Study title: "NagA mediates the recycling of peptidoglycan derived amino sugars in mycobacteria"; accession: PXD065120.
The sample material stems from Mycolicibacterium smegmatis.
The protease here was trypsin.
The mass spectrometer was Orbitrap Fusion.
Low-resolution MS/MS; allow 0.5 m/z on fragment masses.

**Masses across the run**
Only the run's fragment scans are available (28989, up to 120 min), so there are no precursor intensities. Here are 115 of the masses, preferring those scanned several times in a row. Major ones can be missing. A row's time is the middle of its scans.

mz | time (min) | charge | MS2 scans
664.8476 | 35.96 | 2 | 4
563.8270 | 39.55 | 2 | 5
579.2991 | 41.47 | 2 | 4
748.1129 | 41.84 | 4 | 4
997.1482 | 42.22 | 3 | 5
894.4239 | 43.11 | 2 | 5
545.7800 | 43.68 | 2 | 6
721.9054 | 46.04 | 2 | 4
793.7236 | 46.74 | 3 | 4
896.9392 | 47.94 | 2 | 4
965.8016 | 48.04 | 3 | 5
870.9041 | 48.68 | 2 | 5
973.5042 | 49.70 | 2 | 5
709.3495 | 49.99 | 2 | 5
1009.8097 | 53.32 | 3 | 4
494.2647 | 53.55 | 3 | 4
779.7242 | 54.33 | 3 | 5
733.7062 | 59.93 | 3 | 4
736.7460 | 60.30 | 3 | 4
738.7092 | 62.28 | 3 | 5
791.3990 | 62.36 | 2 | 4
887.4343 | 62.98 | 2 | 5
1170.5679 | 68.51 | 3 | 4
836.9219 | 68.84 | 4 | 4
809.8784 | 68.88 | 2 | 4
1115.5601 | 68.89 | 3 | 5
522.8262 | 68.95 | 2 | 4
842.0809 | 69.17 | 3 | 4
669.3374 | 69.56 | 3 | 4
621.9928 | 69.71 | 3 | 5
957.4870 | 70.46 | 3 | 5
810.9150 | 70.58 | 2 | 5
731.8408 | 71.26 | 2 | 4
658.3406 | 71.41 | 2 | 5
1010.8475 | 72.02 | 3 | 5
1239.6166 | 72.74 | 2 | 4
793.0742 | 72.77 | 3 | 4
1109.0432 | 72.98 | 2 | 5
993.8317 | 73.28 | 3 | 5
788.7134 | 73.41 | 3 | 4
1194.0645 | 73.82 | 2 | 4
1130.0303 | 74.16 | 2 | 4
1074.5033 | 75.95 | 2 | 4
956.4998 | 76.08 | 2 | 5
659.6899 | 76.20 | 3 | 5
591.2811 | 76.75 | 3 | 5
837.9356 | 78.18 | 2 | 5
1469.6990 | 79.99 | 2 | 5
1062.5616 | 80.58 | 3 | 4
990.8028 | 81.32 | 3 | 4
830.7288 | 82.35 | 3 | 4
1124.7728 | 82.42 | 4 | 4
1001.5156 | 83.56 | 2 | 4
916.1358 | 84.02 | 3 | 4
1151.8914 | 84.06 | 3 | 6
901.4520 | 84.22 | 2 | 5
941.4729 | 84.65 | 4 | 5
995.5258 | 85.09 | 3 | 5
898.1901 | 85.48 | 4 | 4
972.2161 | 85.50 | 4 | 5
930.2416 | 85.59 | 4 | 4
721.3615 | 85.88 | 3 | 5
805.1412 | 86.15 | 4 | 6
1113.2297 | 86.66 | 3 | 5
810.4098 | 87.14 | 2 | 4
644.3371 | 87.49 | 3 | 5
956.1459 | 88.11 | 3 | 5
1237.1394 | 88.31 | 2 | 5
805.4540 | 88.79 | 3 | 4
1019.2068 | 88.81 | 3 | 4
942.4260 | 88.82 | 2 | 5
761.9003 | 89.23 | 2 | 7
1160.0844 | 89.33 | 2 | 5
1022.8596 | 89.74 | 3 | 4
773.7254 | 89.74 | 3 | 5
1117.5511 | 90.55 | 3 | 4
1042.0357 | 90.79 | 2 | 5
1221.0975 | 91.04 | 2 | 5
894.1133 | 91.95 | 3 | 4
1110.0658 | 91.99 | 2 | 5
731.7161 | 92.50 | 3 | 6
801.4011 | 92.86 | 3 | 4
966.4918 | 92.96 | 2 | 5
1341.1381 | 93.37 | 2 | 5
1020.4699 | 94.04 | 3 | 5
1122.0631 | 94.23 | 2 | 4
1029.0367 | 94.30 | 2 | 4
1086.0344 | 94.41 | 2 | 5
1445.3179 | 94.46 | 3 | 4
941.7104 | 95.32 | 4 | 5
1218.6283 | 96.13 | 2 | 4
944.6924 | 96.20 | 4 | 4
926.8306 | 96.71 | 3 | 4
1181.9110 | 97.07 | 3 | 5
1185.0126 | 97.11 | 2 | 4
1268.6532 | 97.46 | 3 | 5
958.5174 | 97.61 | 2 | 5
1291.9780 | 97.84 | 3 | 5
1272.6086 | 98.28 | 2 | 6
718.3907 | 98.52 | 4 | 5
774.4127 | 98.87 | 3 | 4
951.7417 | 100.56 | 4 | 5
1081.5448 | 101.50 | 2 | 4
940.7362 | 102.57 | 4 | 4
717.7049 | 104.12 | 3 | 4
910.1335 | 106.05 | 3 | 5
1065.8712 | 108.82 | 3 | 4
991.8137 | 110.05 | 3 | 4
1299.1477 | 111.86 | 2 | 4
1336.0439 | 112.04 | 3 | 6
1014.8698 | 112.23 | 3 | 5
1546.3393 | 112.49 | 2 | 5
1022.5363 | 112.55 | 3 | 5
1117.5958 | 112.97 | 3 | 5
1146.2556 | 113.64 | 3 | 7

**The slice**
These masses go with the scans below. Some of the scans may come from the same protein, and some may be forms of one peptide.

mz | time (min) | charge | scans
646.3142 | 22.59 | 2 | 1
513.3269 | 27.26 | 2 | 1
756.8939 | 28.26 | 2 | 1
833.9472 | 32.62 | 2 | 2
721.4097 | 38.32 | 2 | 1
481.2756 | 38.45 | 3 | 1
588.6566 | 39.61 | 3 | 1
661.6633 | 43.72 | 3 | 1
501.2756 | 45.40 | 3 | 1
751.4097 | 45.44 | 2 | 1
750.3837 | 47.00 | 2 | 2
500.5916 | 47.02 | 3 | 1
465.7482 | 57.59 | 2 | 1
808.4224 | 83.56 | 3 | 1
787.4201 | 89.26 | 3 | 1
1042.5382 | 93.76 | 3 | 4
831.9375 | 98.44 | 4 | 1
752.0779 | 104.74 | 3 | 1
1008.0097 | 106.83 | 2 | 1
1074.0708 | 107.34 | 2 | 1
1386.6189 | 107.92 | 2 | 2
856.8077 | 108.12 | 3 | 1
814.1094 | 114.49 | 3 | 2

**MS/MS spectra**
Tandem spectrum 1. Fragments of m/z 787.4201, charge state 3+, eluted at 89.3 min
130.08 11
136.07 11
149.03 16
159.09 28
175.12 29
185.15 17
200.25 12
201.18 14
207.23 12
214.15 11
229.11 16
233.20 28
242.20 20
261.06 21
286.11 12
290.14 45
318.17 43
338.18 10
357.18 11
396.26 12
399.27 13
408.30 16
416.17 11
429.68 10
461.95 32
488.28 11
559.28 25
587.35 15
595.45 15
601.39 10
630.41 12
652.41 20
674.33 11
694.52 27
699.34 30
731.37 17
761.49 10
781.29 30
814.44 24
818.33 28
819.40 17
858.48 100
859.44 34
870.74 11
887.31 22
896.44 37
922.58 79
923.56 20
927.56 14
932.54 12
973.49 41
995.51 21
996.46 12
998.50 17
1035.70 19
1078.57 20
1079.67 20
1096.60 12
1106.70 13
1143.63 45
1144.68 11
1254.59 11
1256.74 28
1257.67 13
Top candidate: RPELVVLDIAGTTVDEGSAVYR (firm, 99%)
Protein: Phosphonoacetaldehyde hydrolase (MSMEG_4401, A0R0I8)
Fragment assignments:
  175.12 y1
  338.18 y2
  652.41 y6
  781.29 y7
  896.44 y8
  995.51 y9
  1096.60 y10
  1254.59 y12
  694.52 b6
  922.58 b8
  461.95 b8^2
  1035.70 b9
  1106.70 b10
  1078.57 y10-H2O
  595.45 y5 or b5
  136.07 Imm-Y
  923.56 b8+i
  996.46 y9+i

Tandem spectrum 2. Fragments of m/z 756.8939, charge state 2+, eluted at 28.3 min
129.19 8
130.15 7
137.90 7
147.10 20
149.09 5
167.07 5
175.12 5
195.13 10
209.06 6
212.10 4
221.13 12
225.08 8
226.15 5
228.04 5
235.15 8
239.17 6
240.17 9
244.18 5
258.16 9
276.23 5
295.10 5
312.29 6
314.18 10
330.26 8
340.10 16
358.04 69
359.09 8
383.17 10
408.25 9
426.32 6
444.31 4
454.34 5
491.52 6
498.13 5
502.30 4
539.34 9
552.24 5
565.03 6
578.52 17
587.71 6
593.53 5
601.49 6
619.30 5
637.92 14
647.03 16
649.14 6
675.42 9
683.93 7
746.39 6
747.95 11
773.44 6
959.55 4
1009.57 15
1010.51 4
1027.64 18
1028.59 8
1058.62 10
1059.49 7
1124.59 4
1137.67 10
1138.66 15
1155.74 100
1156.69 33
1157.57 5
Top candidate: YGHPVADRDLLEK (firm, 99%)
Protein: Peptidase S9 prolyl oligopeptidase catalytic domain-containing protein (MSMEI_4602, I7FQM8)
Fragment assignments:
  147.10 y1
  276.23 y2
  502.30 y4
  773.44 y6
  959.55 y8
  1058.62 y9
  1155.74 y10
  578.52 y10^2
  647.03 y11^2
  675.42 y12^2
  221.13 b2
  358.04 b3
  1124.59 b10
  129.19 y1-H2O
  258.16 y2-H2O
  1137.67 y10-H2O
  1138.66 y10-NH3
  637.92 y11-H2O^2
  340.10 b3-H2O
  330.26 a3
  747.95 precursor-H2O^2
  359.09 b3+i
  1059.49 y9+i
  1156.69 y10+i

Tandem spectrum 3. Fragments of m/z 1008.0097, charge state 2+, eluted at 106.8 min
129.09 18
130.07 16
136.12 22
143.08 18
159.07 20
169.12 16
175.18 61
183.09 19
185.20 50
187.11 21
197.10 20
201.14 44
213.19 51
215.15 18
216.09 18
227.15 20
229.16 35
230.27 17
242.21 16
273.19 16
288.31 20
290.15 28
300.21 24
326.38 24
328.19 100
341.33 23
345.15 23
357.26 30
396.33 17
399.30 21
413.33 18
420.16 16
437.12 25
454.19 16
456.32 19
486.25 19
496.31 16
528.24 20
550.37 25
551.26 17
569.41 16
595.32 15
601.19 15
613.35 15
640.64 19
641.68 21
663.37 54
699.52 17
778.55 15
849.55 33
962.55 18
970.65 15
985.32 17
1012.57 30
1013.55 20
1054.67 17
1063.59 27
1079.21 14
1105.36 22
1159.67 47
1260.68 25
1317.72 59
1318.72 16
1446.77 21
Top candidate: IVDLQEGTFYADLIFDR (firm, 99%)
Protein: BFN domain-containing protein (MSMEG_3645, A0QYG0)
Fragment assignments:
  175.18 y1
  290.15 y2
  437.12 y3
  550.37 y4
  663.37 y5
  778.55 y6
  849.55 y7
  1012.57 y8
  1159.67 y9
  1260.68 y10
  1317.72 y11
  1446.77 y12
  213.19 b2
  328.19 b3
  569.41 b5
  273.19 y2-NH3
  420.16 y3-NH3
  185.20 a2
  300.21 a3
  413.33 a4
  136.12 Imm-Y
  1013.55 y8+i
  1318.72 y11+i

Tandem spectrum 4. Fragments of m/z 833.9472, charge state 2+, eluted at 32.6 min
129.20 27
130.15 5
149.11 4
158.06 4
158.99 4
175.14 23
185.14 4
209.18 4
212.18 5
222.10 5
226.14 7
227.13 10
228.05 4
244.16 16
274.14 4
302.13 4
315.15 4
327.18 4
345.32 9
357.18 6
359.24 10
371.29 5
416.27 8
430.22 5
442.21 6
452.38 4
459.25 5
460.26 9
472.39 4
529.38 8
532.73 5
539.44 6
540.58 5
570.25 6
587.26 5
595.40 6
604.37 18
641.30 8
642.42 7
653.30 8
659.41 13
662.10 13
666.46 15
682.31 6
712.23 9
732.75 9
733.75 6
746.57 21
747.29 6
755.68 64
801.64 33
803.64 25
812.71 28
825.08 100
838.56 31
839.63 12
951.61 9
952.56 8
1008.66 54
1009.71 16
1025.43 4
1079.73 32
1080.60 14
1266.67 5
Top candidate: GTADDKAGIATHLAAVR (firm, 99%)
Protein: Peptidase M20 (MSMEI_4635, I7GE21)
Fragment assignments:
  175.14 y1
  274.14 y2
  345.32 y3
  416.27 y4
  529.38 y5
  666.46 y6
  838.56 y8
  951.61 y9
  1008.66 y10
  1079.73 y11
  604.37 y12^2
  460.26 b5
  659.41 b7
  212.18 b3-H2O
  327.18 b4-H2O
  442.21 b5-H2O
  570.25 b6-H2O
  641.30 b7-H2O
  662.10 y13^2 or b14^2
  825.08 precursor-H2O^2
  839.63 y8+i
  1009.71 y10+i
  1080.60 y11+i

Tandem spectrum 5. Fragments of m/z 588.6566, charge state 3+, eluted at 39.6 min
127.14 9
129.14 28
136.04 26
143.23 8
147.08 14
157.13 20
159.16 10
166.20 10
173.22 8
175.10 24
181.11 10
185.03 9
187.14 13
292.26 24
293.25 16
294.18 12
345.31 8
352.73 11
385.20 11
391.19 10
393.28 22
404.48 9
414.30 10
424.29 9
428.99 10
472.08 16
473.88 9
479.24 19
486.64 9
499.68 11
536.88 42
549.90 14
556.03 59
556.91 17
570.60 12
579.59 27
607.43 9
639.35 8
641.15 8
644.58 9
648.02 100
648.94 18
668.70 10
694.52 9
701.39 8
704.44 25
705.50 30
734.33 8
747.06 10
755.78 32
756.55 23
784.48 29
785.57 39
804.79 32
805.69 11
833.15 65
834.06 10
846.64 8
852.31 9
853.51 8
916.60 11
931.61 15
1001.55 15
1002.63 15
Top candidate: VGPTDHRPVTPTIAFR (firm, 99%)
Protein: Ribonuclease Z (rnz, A0R0Z8)
Fragment assignments:
  175.10 y1
  393.28 y3
  607.43 y5
  704.44 y6
  352.73 y6^2
  1001.55 y9
  648.02 y11^2
  705.50 y12^2
  755.78 y13^2
  804.79 y14^2
  536.88 y14^3
  833.15 y15^2
  556.03 y15^3
  157.13 b2
  129.14 a2
  579.59 y10^2 or b11^2

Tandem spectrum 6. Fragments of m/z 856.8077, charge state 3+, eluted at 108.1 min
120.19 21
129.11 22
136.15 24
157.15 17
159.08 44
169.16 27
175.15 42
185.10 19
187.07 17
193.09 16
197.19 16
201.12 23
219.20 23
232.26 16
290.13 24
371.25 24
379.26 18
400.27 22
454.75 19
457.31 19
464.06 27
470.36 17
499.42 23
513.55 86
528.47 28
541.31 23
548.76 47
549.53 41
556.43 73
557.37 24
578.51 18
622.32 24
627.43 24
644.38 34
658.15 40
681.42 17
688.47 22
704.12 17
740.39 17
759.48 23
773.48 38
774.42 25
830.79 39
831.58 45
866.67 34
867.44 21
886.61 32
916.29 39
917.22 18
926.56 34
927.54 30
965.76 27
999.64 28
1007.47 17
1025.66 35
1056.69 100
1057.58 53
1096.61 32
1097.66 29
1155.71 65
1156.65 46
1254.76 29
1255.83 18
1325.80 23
Top candidate: KGSALVPSWVAFAVVGLLEQHFGR (firm, 99%)
Protein: DNA topoisomerase 1 (topA, A0R5D9)
Fragment assignments:
  175.15 y1
  232.26 y2
  379.26 y3
  644.38 y5
  773.48 y6
  886.61 y7
  999.64 y8
  1056.69 y9
  1155.71 y10
  578.51 y10^2
  1254.76 y11
  1325.80 y12
  457.31 b5
  556.43 b6
  740.39 b8
  926.56 b9
  464.06 b9^2
  1025.66 b10
  513.55 b10^2
  1096.61 b11
  622.32 b12^2
  658.15 b13^2
  157.15 y1-H2O
  627.43 y5-NH3
  169.16 b2-NH3
  528.47 a6
  548.76 y15^3 or b11^2
  120.19 Imm-F
  159.08 Imm-W
  557.37 b6+i
  774.42 y6+i
  1057.58 y9+i
  1156.65 y10+i
  1255.83 y11+i

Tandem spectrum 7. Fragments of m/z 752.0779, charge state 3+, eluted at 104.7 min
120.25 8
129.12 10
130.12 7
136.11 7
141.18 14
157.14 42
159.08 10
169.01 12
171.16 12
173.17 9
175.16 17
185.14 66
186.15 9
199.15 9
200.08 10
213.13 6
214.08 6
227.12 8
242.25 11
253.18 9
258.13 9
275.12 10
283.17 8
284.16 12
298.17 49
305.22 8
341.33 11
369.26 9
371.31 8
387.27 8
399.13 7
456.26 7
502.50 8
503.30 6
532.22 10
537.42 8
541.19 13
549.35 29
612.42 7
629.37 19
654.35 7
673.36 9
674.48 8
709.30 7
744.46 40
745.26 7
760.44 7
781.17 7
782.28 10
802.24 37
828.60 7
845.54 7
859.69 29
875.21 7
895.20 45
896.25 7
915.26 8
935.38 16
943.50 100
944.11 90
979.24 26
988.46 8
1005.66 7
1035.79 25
Top candidate: ALLAPADDAALQVIVEDFRAR (firm, 99%)
Protein: Phosphonoacetaldehyde hydrolase (MSMEG_4401, A0R0I8)
Fragment assignments:
  175.16 y1
  549.35 y4
  275.12 y4^2
  1005.66 y8
  709.30 y12^2
  744.46 y13^2
  802.24 y14^2
  859.69 y15^2
  895.20 y16^2
  943.50 y17^2
  979.24 y18^2
  1035.79 y19^2
  185.14 b2
  298.17 b3
  369.26 b4
  537.42 b6
  532.22 y4-NH3
  988.46 y8-NH3
  341.33 a4
  157.14 a2 or y1-H2O
  120.25 Imm-F

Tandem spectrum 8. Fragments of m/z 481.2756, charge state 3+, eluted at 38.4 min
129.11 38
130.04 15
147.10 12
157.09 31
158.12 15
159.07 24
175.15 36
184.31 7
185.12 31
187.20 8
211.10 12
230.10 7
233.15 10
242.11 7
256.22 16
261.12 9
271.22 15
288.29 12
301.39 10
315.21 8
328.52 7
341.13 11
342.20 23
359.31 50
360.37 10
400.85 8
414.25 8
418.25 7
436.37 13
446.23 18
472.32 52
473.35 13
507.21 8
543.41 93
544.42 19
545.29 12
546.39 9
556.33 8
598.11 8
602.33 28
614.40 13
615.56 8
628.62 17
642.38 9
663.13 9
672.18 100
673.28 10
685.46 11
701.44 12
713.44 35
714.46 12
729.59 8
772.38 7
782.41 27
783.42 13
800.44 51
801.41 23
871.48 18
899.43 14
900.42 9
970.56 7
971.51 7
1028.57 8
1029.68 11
Top candidate: VSARPSDSVAIALR (firm, 99%)
Protein: BFN domain-containing protein (MSMEG_3645, A0QYG0)
Fragment assignments:
  175.15 y1
  288.29 y2
  359.31 y3
  472.32 y4
  543.41 y5
  642.38 y6
  729.59 y7
  1028.57 y10
  628.62 y12^2
  672.18 y13^2
  187.20 b2
  414.25 b4
  256.22 b5^2
  713.44 b7
  800.44 b8
  400.85 b8^2
  899.43 b9
  970.56 b10
  157.09 y1-H2O
  271.22 y2-NH3
  782.41 b8-H2O
  159.07 a2
  230.10 a3
  360.37 y3+i
  473.35 y4+i
  544.42 y5+i
  714.46 b7+i
  783.42 b8-H2O+i
  801.41 b8+i
  900.42 b9+i

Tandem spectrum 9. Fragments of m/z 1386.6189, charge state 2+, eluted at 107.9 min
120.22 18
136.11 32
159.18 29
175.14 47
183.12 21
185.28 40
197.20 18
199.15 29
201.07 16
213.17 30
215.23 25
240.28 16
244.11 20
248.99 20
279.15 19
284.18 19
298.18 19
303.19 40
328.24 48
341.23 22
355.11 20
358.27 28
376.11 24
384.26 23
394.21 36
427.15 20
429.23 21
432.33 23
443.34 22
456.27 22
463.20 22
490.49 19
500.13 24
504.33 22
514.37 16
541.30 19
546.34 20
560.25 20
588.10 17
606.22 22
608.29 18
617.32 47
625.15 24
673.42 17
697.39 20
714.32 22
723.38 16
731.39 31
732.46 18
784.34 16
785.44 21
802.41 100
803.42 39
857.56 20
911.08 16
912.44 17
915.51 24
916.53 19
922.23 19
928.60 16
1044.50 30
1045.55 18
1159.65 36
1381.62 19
Top candidate: LVDYDFTAAMEDELDEIANGQEQR (firm, 99%)
Protein: DNA topoisomerase 1 (topA, A0R5D9)
Fragment assignments:
  175.14 y1
  303.19 y2
  432.33 y3
  560.25 y4
  617.32 y5
  731.39 y6
  802.41 y7
  915.51 y8
  1044.50 y9
  1159.65 y10
  213.17 b2
  328.24 b3
  606.22 b5
  714.32 y6-NH3
  785.44 y7-NH3
  185.28 a2
  463.20 a4
  120.22 Imm-F
  136.11 Imm-Y
  732.46 y6+i
  803.42 y7+i
  1045.55 y9+i

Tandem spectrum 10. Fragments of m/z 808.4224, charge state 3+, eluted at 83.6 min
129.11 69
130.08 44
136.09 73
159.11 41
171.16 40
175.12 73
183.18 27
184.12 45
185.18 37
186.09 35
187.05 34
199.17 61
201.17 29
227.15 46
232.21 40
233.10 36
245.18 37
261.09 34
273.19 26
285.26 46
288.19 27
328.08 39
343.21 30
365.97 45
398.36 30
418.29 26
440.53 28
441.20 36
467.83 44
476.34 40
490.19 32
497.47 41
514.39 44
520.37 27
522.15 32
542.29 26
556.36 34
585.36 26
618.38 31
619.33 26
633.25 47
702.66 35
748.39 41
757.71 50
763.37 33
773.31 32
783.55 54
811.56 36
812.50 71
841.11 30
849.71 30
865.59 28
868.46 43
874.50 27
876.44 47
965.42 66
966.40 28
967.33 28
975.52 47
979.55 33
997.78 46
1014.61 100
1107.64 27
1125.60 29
Top candidate: RAGAALENPVVADALVEETVDAGR (good, 90%)
Protein: SEC-C motif domain protein (MSMEI_1247, I7FFT2)
Fragment assignments:
  175.12 y1
  232.21 y2
  418.29 y4
  618.38 y6
  876.44 y8
  975.52 y9
  285.26 b3
  783.55 b8
  979.55 b10
  129.11 a1

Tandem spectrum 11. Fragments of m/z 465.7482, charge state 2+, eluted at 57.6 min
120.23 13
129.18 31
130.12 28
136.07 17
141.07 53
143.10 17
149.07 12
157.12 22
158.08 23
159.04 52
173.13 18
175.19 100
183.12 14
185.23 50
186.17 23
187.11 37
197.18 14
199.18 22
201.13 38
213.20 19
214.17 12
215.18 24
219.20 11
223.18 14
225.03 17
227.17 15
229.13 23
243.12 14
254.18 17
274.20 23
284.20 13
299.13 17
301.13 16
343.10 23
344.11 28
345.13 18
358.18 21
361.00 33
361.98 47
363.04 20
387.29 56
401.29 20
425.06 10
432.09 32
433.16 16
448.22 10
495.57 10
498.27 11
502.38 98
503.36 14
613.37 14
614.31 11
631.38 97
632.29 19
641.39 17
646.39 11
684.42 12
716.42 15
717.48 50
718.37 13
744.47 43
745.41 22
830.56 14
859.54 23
Top candidate: ADLEDLVR (firm, 99%)
Protein: Peptidase M20 (MSMEI_4635, I7GE21)
Fragment assignments:
  175.19 y1
  274.20 y2
  387.29 y3
  502.38 y4
  631.38 y5
  744.47 y6
  859.54 y7
  187.11 b2
  157.12 y1-H2O
  613.37 y5-H2O
  159.04 a2
  503.36 y4+i
  632.29 y5+i
  745.41 y6+i

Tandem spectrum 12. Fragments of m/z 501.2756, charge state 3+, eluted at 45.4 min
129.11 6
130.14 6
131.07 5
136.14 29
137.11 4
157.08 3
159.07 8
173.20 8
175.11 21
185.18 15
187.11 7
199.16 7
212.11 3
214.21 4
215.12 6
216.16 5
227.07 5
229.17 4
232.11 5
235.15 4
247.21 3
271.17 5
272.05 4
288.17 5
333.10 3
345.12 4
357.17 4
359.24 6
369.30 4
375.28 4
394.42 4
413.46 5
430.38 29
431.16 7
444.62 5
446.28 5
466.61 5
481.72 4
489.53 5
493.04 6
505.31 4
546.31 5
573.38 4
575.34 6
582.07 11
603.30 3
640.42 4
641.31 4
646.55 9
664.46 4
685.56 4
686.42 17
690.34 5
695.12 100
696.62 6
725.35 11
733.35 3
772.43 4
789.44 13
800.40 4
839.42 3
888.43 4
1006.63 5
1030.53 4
Top candidate: IPERVENYAAALR (firm, 99%)
Protein: DUF885 domain-containing protein (MSMEI_2924, I7FKZ5)
Fragment assignments:
  175.11 y1
  288.17 y2
  359.24 y3
  430.38 y4
  1006.63 y9
  582.07 y10^2
  646.55 y11^2
  695.12 y12^2
  136.14 Imm-Y

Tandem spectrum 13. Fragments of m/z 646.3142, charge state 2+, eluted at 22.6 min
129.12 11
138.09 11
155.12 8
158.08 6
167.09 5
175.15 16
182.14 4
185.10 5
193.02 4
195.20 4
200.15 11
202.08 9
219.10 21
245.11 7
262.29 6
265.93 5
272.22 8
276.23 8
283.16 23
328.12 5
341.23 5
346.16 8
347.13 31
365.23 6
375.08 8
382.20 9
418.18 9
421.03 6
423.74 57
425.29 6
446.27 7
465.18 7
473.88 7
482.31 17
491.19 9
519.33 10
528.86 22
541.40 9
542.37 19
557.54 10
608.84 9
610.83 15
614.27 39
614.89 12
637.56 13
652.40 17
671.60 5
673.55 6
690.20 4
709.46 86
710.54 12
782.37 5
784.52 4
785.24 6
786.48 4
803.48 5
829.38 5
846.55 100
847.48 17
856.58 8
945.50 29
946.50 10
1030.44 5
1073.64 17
Top candidate: AM(ox)QVHGGIGYSR (firm, 99%)
Protein: Acyl-CoA dehydrogenase (MSMEI_2025, I7G5M9)
Fragment assignments:
  175.15 y1
  262.29 y2
  425.29 y3
  482.31 y4
  652.40 y6
  709.46 y7
  846.55 y8
  423.74 y8^2
  945.50 y9
  1073.64 y10
  610.83 y11^2
  219.10 b2
  347.13 b3
  446.27 b4
  1030.44 b10
  158.08 y1-NH3
  245.11 y2-NH3
  465.18 y4-NH3
  829.38 y8-NH3
  202.08 b2-NH3
  418.18 a4
  637.56 precursor-H2O^2
  710.54 y7+i
  847.48 y8+i
  946.50 y9+i

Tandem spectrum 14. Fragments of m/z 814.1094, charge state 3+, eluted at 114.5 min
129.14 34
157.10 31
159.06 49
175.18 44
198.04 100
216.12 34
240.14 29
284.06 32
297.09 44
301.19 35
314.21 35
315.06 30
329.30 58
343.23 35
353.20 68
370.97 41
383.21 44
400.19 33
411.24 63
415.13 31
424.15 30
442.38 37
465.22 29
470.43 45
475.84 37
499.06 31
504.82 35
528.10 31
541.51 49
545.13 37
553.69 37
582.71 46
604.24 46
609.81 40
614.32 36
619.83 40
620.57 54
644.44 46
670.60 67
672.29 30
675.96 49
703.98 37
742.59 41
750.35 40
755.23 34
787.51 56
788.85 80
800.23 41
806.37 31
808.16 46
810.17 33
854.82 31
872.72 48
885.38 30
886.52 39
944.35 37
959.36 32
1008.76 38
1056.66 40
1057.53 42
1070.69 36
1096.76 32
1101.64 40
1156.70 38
Against scan 6, this peptide measures about 128.09 Da lighter. The peaks in common include that scan's y1, y5, y7 and y9. Shifted by that mass: that scan's b5 to 329.30 (b4 here).
Top candidate: GSALVPSWVAFAVVGLLEQHFGR (good, 90%)
Protein: DNA topoisomerase 1 (topA, A0R5D9)
Fragment assignments:
  175.18 y1
  644.44 y5
  886.52 y7
  1056.66 y9
  216.12 b3
  329.30 b4
  159.06 Imm-W

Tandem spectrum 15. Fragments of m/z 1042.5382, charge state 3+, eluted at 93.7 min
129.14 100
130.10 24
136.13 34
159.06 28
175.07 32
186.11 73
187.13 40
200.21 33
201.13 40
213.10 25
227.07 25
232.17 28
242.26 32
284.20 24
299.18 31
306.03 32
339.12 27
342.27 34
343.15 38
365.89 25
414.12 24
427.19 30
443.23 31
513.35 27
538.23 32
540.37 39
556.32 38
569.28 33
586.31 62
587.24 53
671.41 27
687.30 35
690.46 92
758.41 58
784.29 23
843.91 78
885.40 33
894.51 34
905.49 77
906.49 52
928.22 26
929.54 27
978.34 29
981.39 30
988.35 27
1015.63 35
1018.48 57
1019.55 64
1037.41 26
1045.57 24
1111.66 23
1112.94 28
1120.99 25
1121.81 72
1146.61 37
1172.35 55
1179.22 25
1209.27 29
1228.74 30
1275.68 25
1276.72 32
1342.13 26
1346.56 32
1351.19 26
Top candidate: ANLKEDLTPDELTPELAEKLFATPQEGR (firm, 99%)
Protein: DNA topoisomerase 1 (topA, A0R5D9)
Fragment assignments:
  175.07 y1
  232.17 y2
  586.31 y5
  687.30 y6
  758.41 y7
  905.49 y8
  1018.48 y9
  1146.61 y10
  1275.68 y11
  843.91 y15^2
  1120.99 y20^2
  186.11 b2
  299.18 b3
  427.19 b4
  556.32 b5
  671.41 b6
  885.40 b8
  443.23 b8^2
  1045.57 b19-H2O^2
  784.29 b7 or b21-H2O^3
  906.49 y8+i

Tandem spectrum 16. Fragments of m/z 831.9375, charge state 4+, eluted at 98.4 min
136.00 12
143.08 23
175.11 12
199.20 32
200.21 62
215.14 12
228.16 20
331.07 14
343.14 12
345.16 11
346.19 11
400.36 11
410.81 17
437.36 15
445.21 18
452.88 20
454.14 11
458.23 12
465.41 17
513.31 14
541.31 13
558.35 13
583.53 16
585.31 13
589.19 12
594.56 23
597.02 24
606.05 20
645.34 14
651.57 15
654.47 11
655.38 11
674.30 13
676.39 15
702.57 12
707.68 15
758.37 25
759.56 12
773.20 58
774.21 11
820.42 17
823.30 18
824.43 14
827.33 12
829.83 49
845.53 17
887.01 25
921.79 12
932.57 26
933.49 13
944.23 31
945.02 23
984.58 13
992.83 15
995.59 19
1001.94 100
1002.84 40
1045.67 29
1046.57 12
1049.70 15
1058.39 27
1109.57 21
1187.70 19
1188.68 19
Top candidate: AAEGDLVGLRLTDQGLALETIETVVDADIGNR (speculative, 30%)
Protein: SEC-C motif domain protein (MSMEI_1247, I7FFT2), if the peptide is right
Fragment assignments:
  175.11 y1
  645.34 y6
  651.57 y12^2
  143.08 b2

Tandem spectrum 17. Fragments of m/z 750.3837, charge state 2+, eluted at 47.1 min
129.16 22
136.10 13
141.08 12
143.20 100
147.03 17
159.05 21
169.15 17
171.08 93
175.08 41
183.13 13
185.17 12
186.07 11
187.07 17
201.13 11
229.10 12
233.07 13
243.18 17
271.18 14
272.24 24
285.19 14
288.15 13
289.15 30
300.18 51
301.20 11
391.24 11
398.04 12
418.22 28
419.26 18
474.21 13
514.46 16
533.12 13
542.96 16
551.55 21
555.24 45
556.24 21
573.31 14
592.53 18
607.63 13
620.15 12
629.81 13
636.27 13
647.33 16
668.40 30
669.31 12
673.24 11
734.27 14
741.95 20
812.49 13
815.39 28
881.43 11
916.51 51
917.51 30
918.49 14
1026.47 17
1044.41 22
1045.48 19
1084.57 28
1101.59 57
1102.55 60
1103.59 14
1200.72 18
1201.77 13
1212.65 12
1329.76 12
Top candidate: GLEVGQTFLHENR (firm, 99%)
Protein: Acyl-CoA dehydrogenase (MSMEI_2025, I7G5M9)
Fragment assignments:
  175.08 y1
  289.15 y2
  418.22 y3
  555.24 y4
  668.40 y5
  815.39 y6
  916.51 y7
  1044.41 y8
  1101.59 y9
  551.55 y9^2
  1200.72 y10
  1329.76 y11
  171.08 b2
  300.18 b3
  271.18 y2-H2O
  1026.47 y8-H2O
  143.20 a2
  272.24 a3 or y2-NH3
  556.24 y4+i
  669.31 y5+i
  917.51 y7+i
  1201.77 y10+i

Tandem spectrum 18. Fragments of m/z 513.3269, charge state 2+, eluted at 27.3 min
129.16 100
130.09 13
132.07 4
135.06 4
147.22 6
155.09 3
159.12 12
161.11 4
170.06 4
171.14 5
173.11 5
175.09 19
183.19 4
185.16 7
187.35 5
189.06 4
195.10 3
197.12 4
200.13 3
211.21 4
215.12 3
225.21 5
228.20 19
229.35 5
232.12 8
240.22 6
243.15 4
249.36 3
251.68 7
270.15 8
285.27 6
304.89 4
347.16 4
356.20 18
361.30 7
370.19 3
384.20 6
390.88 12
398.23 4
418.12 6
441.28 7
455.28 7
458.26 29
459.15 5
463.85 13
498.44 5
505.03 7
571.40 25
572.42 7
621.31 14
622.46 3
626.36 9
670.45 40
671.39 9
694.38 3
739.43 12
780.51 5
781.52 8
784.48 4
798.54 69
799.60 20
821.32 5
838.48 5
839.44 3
Top candidate: VKQVLPSVR (firm, 99%)
Protein: Peptidase M20 (MSMEI_4635, I7GE21)
Fragment assignments:
  175.09 y1
  361.30 y3
  458.26 y4
  571.40 y5
  670.45 y6
  798.54 y7
  463.85 y8^2
  228.20 b2
  356.20 b3
  455.28 b4
  441.28 y4-NH3
  780.51 y7-H2O
  781.52 y7-NH3
  390.88 y7-H2O^2
  211.21 b2-NH3
  200.13 a2
  459.15 y4+i
  572.42 y5+i
  671.39 y6+i
  799.60 y7+i

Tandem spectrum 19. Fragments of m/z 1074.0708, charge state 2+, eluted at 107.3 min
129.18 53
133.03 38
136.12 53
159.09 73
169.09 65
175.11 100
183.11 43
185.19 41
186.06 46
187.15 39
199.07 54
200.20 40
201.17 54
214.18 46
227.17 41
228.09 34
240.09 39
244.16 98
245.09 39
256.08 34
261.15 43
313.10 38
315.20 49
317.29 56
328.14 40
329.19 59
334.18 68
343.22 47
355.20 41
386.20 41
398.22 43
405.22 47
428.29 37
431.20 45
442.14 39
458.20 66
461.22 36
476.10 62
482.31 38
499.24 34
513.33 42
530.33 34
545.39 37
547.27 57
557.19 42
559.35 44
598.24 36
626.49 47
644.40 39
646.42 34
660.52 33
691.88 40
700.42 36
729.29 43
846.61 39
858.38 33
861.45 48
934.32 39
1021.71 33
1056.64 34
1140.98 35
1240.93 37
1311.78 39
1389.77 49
Top candidate: AFDAAAIVTSEQLTAVLEAAR (firm, 99%)
Protein: Nitroreductase family protein (MSMEG_6258, A0R5N9)
Fragment assignments:
  175.11 y1
  317.29 y3
  559.35 y5
  644.40 y12^2
  334.18 b3
  405.22 b4
  476.10 b5
  547.27 b6
  201.17 b2-H2O
  458.20 b5-H2O

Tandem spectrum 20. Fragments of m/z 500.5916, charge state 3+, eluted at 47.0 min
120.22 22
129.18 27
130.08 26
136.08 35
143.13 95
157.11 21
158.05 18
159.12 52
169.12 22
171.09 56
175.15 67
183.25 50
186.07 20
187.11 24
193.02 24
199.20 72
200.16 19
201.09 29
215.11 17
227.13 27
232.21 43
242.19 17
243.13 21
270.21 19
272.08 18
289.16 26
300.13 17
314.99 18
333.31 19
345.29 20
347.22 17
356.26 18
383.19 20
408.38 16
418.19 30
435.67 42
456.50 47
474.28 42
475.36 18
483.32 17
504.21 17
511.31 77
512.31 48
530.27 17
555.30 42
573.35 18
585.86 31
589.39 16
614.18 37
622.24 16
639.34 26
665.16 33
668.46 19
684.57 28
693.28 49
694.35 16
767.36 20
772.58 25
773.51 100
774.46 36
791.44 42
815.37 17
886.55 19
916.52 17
Same neutral mass as scan 17, at another charge and at about the same time. The peaks in common include that scan's b2, b3, y1, y2, y3, y4, y5 and y7.
Top candidate: GLEVGQTFLHENR (firm, 99%)
Protein: Acyl-CoA dehydrogenase (MSMEI_2025, I7G5M9)
Fragment assignments:
  175.15 y1
  289.16 y2
  418.19 y3
  555.30 y4
  668.46 y5
  408.38 y6^2
  916.52 y7
  665.16 y11^2
  171.09 b2
  300.13 b3
  157.11 y1-H2O
  143.13 a2
  815.37 y6 or b8-NH3
  120.22 Imm-F

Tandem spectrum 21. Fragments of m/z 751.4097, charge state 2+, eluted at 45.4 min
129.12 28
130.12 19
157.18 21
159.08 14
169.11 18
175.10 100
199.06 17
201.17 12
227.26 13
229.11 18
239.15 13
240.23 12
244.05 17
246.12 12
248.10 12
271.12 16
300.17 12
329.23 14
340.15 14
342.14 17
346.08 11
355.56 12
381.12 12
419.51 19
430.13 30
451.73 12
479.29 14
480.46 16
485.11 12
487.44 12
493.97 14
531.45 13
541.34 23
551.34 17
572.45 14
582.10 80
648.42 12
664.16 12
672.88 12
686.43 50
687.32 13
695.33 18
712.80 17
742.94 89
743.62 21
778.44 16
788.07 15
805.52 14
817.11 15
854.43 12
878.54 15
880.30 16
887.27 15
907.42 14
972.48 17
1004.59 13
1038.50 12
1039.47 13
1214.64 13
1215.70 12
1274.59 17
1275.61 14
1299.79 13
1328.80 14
The same neutral mass as scan 12, in a different charge state and at about the same time. Shared peaks include scan 12's y1, y4 and y10^2.
Top candidate: IPERVENYAAALR (firm, 99%)
Protein: DUF885 domain-containing protein (MSMEI_2924, I7FKZ5)
Fragment assignments:
  175.10 y1
  430.13 y4
  778.44 y7
  907.42 y8
  582.10 y10^2
  340.15 b3
  1214.64 b11
  157.18 y1-H2O
  271.12 y2-NH3
  342.14 y3-NH3
  1274.59 y11-NH3
  479.29 b4-NH3
  1215.70 b11+i
  1275.61 y11-NH3+i

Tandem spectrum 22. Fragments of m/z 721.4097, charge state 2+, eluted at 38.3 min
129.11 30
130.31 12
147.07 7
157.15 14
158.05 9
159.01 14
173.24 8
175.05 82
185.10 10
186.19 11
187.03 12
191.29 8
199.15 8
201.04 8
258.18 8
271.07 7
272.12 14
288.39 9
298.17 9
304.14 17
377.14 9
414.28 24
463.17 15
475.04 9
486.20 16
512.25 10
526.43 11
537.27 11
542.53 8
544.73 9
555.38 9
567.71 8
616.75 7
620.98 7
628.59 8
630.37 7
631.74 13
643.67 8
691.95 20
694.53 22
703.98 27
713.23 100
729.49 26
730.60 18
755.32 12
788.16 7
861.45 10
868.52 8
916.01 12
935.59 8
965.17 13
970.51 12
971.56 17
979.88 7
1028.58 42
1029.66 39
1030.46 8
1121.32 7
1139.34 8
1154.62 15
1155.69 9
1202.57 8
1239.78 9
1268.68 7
Same neutral mass as scan 8, at another charge and at about the same time. Shared peaks include scan 8's b2, b4, b10, y1, y7, y10 and y12^2.
Top candidate: VSARPSDSVAIALR (firm, 99%)
Protein: BFN domain-containing protein (MSMEG_3645, A0QYG0)
Fragment assignments:
  175.05 y1
  729.49 y7
  1028.58 y10
  628.59 y12^2
  187.03 b2
  258.18 b3
  414.28 b4
  970.51 b10
  542.53 b11^2
  1154.62 b12
  157.15 y1-H2O
  271.07 y2-NH3
  526.43 y5-NH3
  159.01 a2
  1155.69 b12+i

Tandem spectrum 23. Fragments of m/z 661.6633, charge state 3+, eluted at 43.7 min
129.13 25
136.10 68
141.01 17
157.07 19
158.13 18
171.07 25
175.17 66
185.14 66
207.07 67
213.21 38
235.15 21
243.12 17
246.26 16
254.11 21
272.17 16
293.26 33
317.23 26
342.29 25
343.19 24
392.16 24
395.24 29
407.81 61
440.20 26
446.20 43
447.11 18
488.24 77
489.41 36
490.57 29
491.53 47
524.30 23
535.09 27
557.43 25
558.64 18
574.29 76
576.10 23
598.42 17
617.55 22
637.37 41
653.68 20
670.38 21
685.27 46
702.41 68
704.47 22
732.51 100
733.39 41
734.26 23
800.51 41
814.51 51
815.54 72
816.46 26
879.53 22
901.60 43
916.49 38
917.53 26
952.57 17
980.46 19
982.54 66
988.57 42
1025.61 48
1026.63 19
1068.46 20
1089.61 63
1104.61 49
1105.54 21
Top candidate: RPYAPFM(ox)TSTLQQEAAR (firm, 99%)
Protein: DNA topoisomerase 1 (topA, A0R5D9)
Fragment assignments:
  175.17 y1
  246.26 y2
  317.23 y3
  446.20 y4
  574.29 y5
  702.41 y6
  815.54 y7
  916.49 y8
  1104.61 y10
  254.11 b2
  488.24 b4
  293.26 b5^2
  732.51 b6
  879.53 b7
  440.20 b7^2
  980.46 b8
  157.07 y1-H2O
  129.13 a1
  704.47 a6
  136.10 Imm-Y
  447.11 y4+i
  733.39 b6+i
  816.46 y7+i
  917.53 y8+i
  1105.54 y10+i

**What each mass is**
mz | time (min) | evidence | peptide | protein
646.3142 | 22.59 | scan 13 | AM(ox)QVHGGIGYSR | Acyl-CoA dehydrogenase (I7G5M9)
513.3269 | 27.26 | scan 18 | VKQVLPSVR | Peptidase M20 (I7GE21)
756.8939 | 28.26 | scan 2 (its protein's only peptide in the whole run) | YGHPVADRDLLEK | Peptidase S9 prolyl oligopeptidase catalytic domain-containing protein (I7FQM8) (rests on one peptide)
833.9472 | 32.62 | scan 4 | GTADDKAGIATHLAAVR | Peptidase M20 (I7GE21)
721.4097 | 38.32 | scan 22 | VSARPSDSVAIALR | BFN domain-containing protein (A0QYG0)
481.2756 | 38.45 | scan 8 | VSARPSDSVAIALR | BFN domain-containing protein (A0QYG0)
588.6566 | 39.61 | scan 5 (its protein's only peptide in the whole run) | VGPTDHRPVTPTIAFR | rnz (rests on one peptide)
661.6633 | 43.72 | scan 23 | RPYAPFM(ox)TSTLQQEAAR | topA
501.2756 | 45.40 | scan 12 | IPERVENYAAALR | DUF885 domain-containing protein (I7FKZ5)
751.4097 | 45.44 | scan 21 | IPERVENYAAALR | DUF885 domain-containing protein (I7FKZ5)
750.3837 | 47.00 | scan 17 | GLEVGQTFLHENR | Acyl-CoA dehydrogenase (I7G5M9)
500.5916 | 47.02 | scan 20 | GLEVGQTFLHENR | Acyl-CoA dehydrogenase (I7G5M9)
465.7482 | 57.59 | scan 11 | ADLEDLVR | Peptidase M20 (I7GE21)
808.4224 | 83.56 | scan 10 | RAGAALENPVVADALVEETVDAGR | SEC-C motif domain protein (I7FFT2)
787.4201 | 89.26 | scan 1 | RPELVVLDIAGTTVDEGSAVYR | Phosphonoacetaldehyde hydrolase (A0R0I8)
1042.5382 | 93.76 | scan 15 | ANLKEDLTPDELTPELAEKLFATPQEGR | topA
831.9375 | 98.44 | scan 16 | AAEGDLVGLRLTDQGLALETIETVVDADIGNR (only a guess) | SEC-C motif domain protein (I7FFT2), if the peptide is right
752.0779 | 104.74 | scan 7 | ALLAPADDAALQVIVEDFRAR | Phosphonoacetaldehyde hydrolase (A0R0I8)
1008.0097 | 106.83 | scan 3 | IVDLQEGTFYADLIFDR | BFN domain-containing protein (A0QYG0)
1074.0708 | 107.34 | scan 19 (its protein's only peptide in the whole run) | AFDAAAIVTSEQLTAVLEAAR | Nitroreductase family protein (A0R5N9) (rests on one peptide)
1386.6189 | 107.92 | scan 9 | LVDYDFTAAMEDELDEIANGQEQR | topA
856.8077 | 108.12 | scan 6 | KGSALVPSWVAFAVVGLLEQHFGR | topA
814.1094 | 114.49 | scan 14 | GSALVPSWVAFAVVGLLEQHFGR | topA

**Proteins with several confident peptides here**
- Scans 1 and 7: 2 peptides of Phosphonoacetaldehyde hydrolase (MSMEG_4401, A0R0I8). These scans cover residues 15-36 and 68-88 of its 241 residues.
- Scans 3, 8 and 22: 2 peptides of BFN domain-containing protein (MSMEG_3645, A0QYG0). These scans cover residues 77-93 and 97-110 of its 164 residues.
- Scans 4, 11 and 18: 3 peptides of Peptidase M20 (MSMEI_4635, I7GE21). These scans cover residues 8-24 and 116-132 of its 442 residues.
- Scans 6, 9, 14, 15 and 23: 5 peptides of DNA topoisomerase 1 (topA, A0R5D9). These scans cover residues 299-315, 548-595 and 679-706 of its 936 residues.
- Scans 13, 17 and 20: 2 peptides of Acyl-CoA dehydrogenase (MSMEI_2025, I7G5M9). These scans cover residues 258-270 and 363-374 of its 414 residues.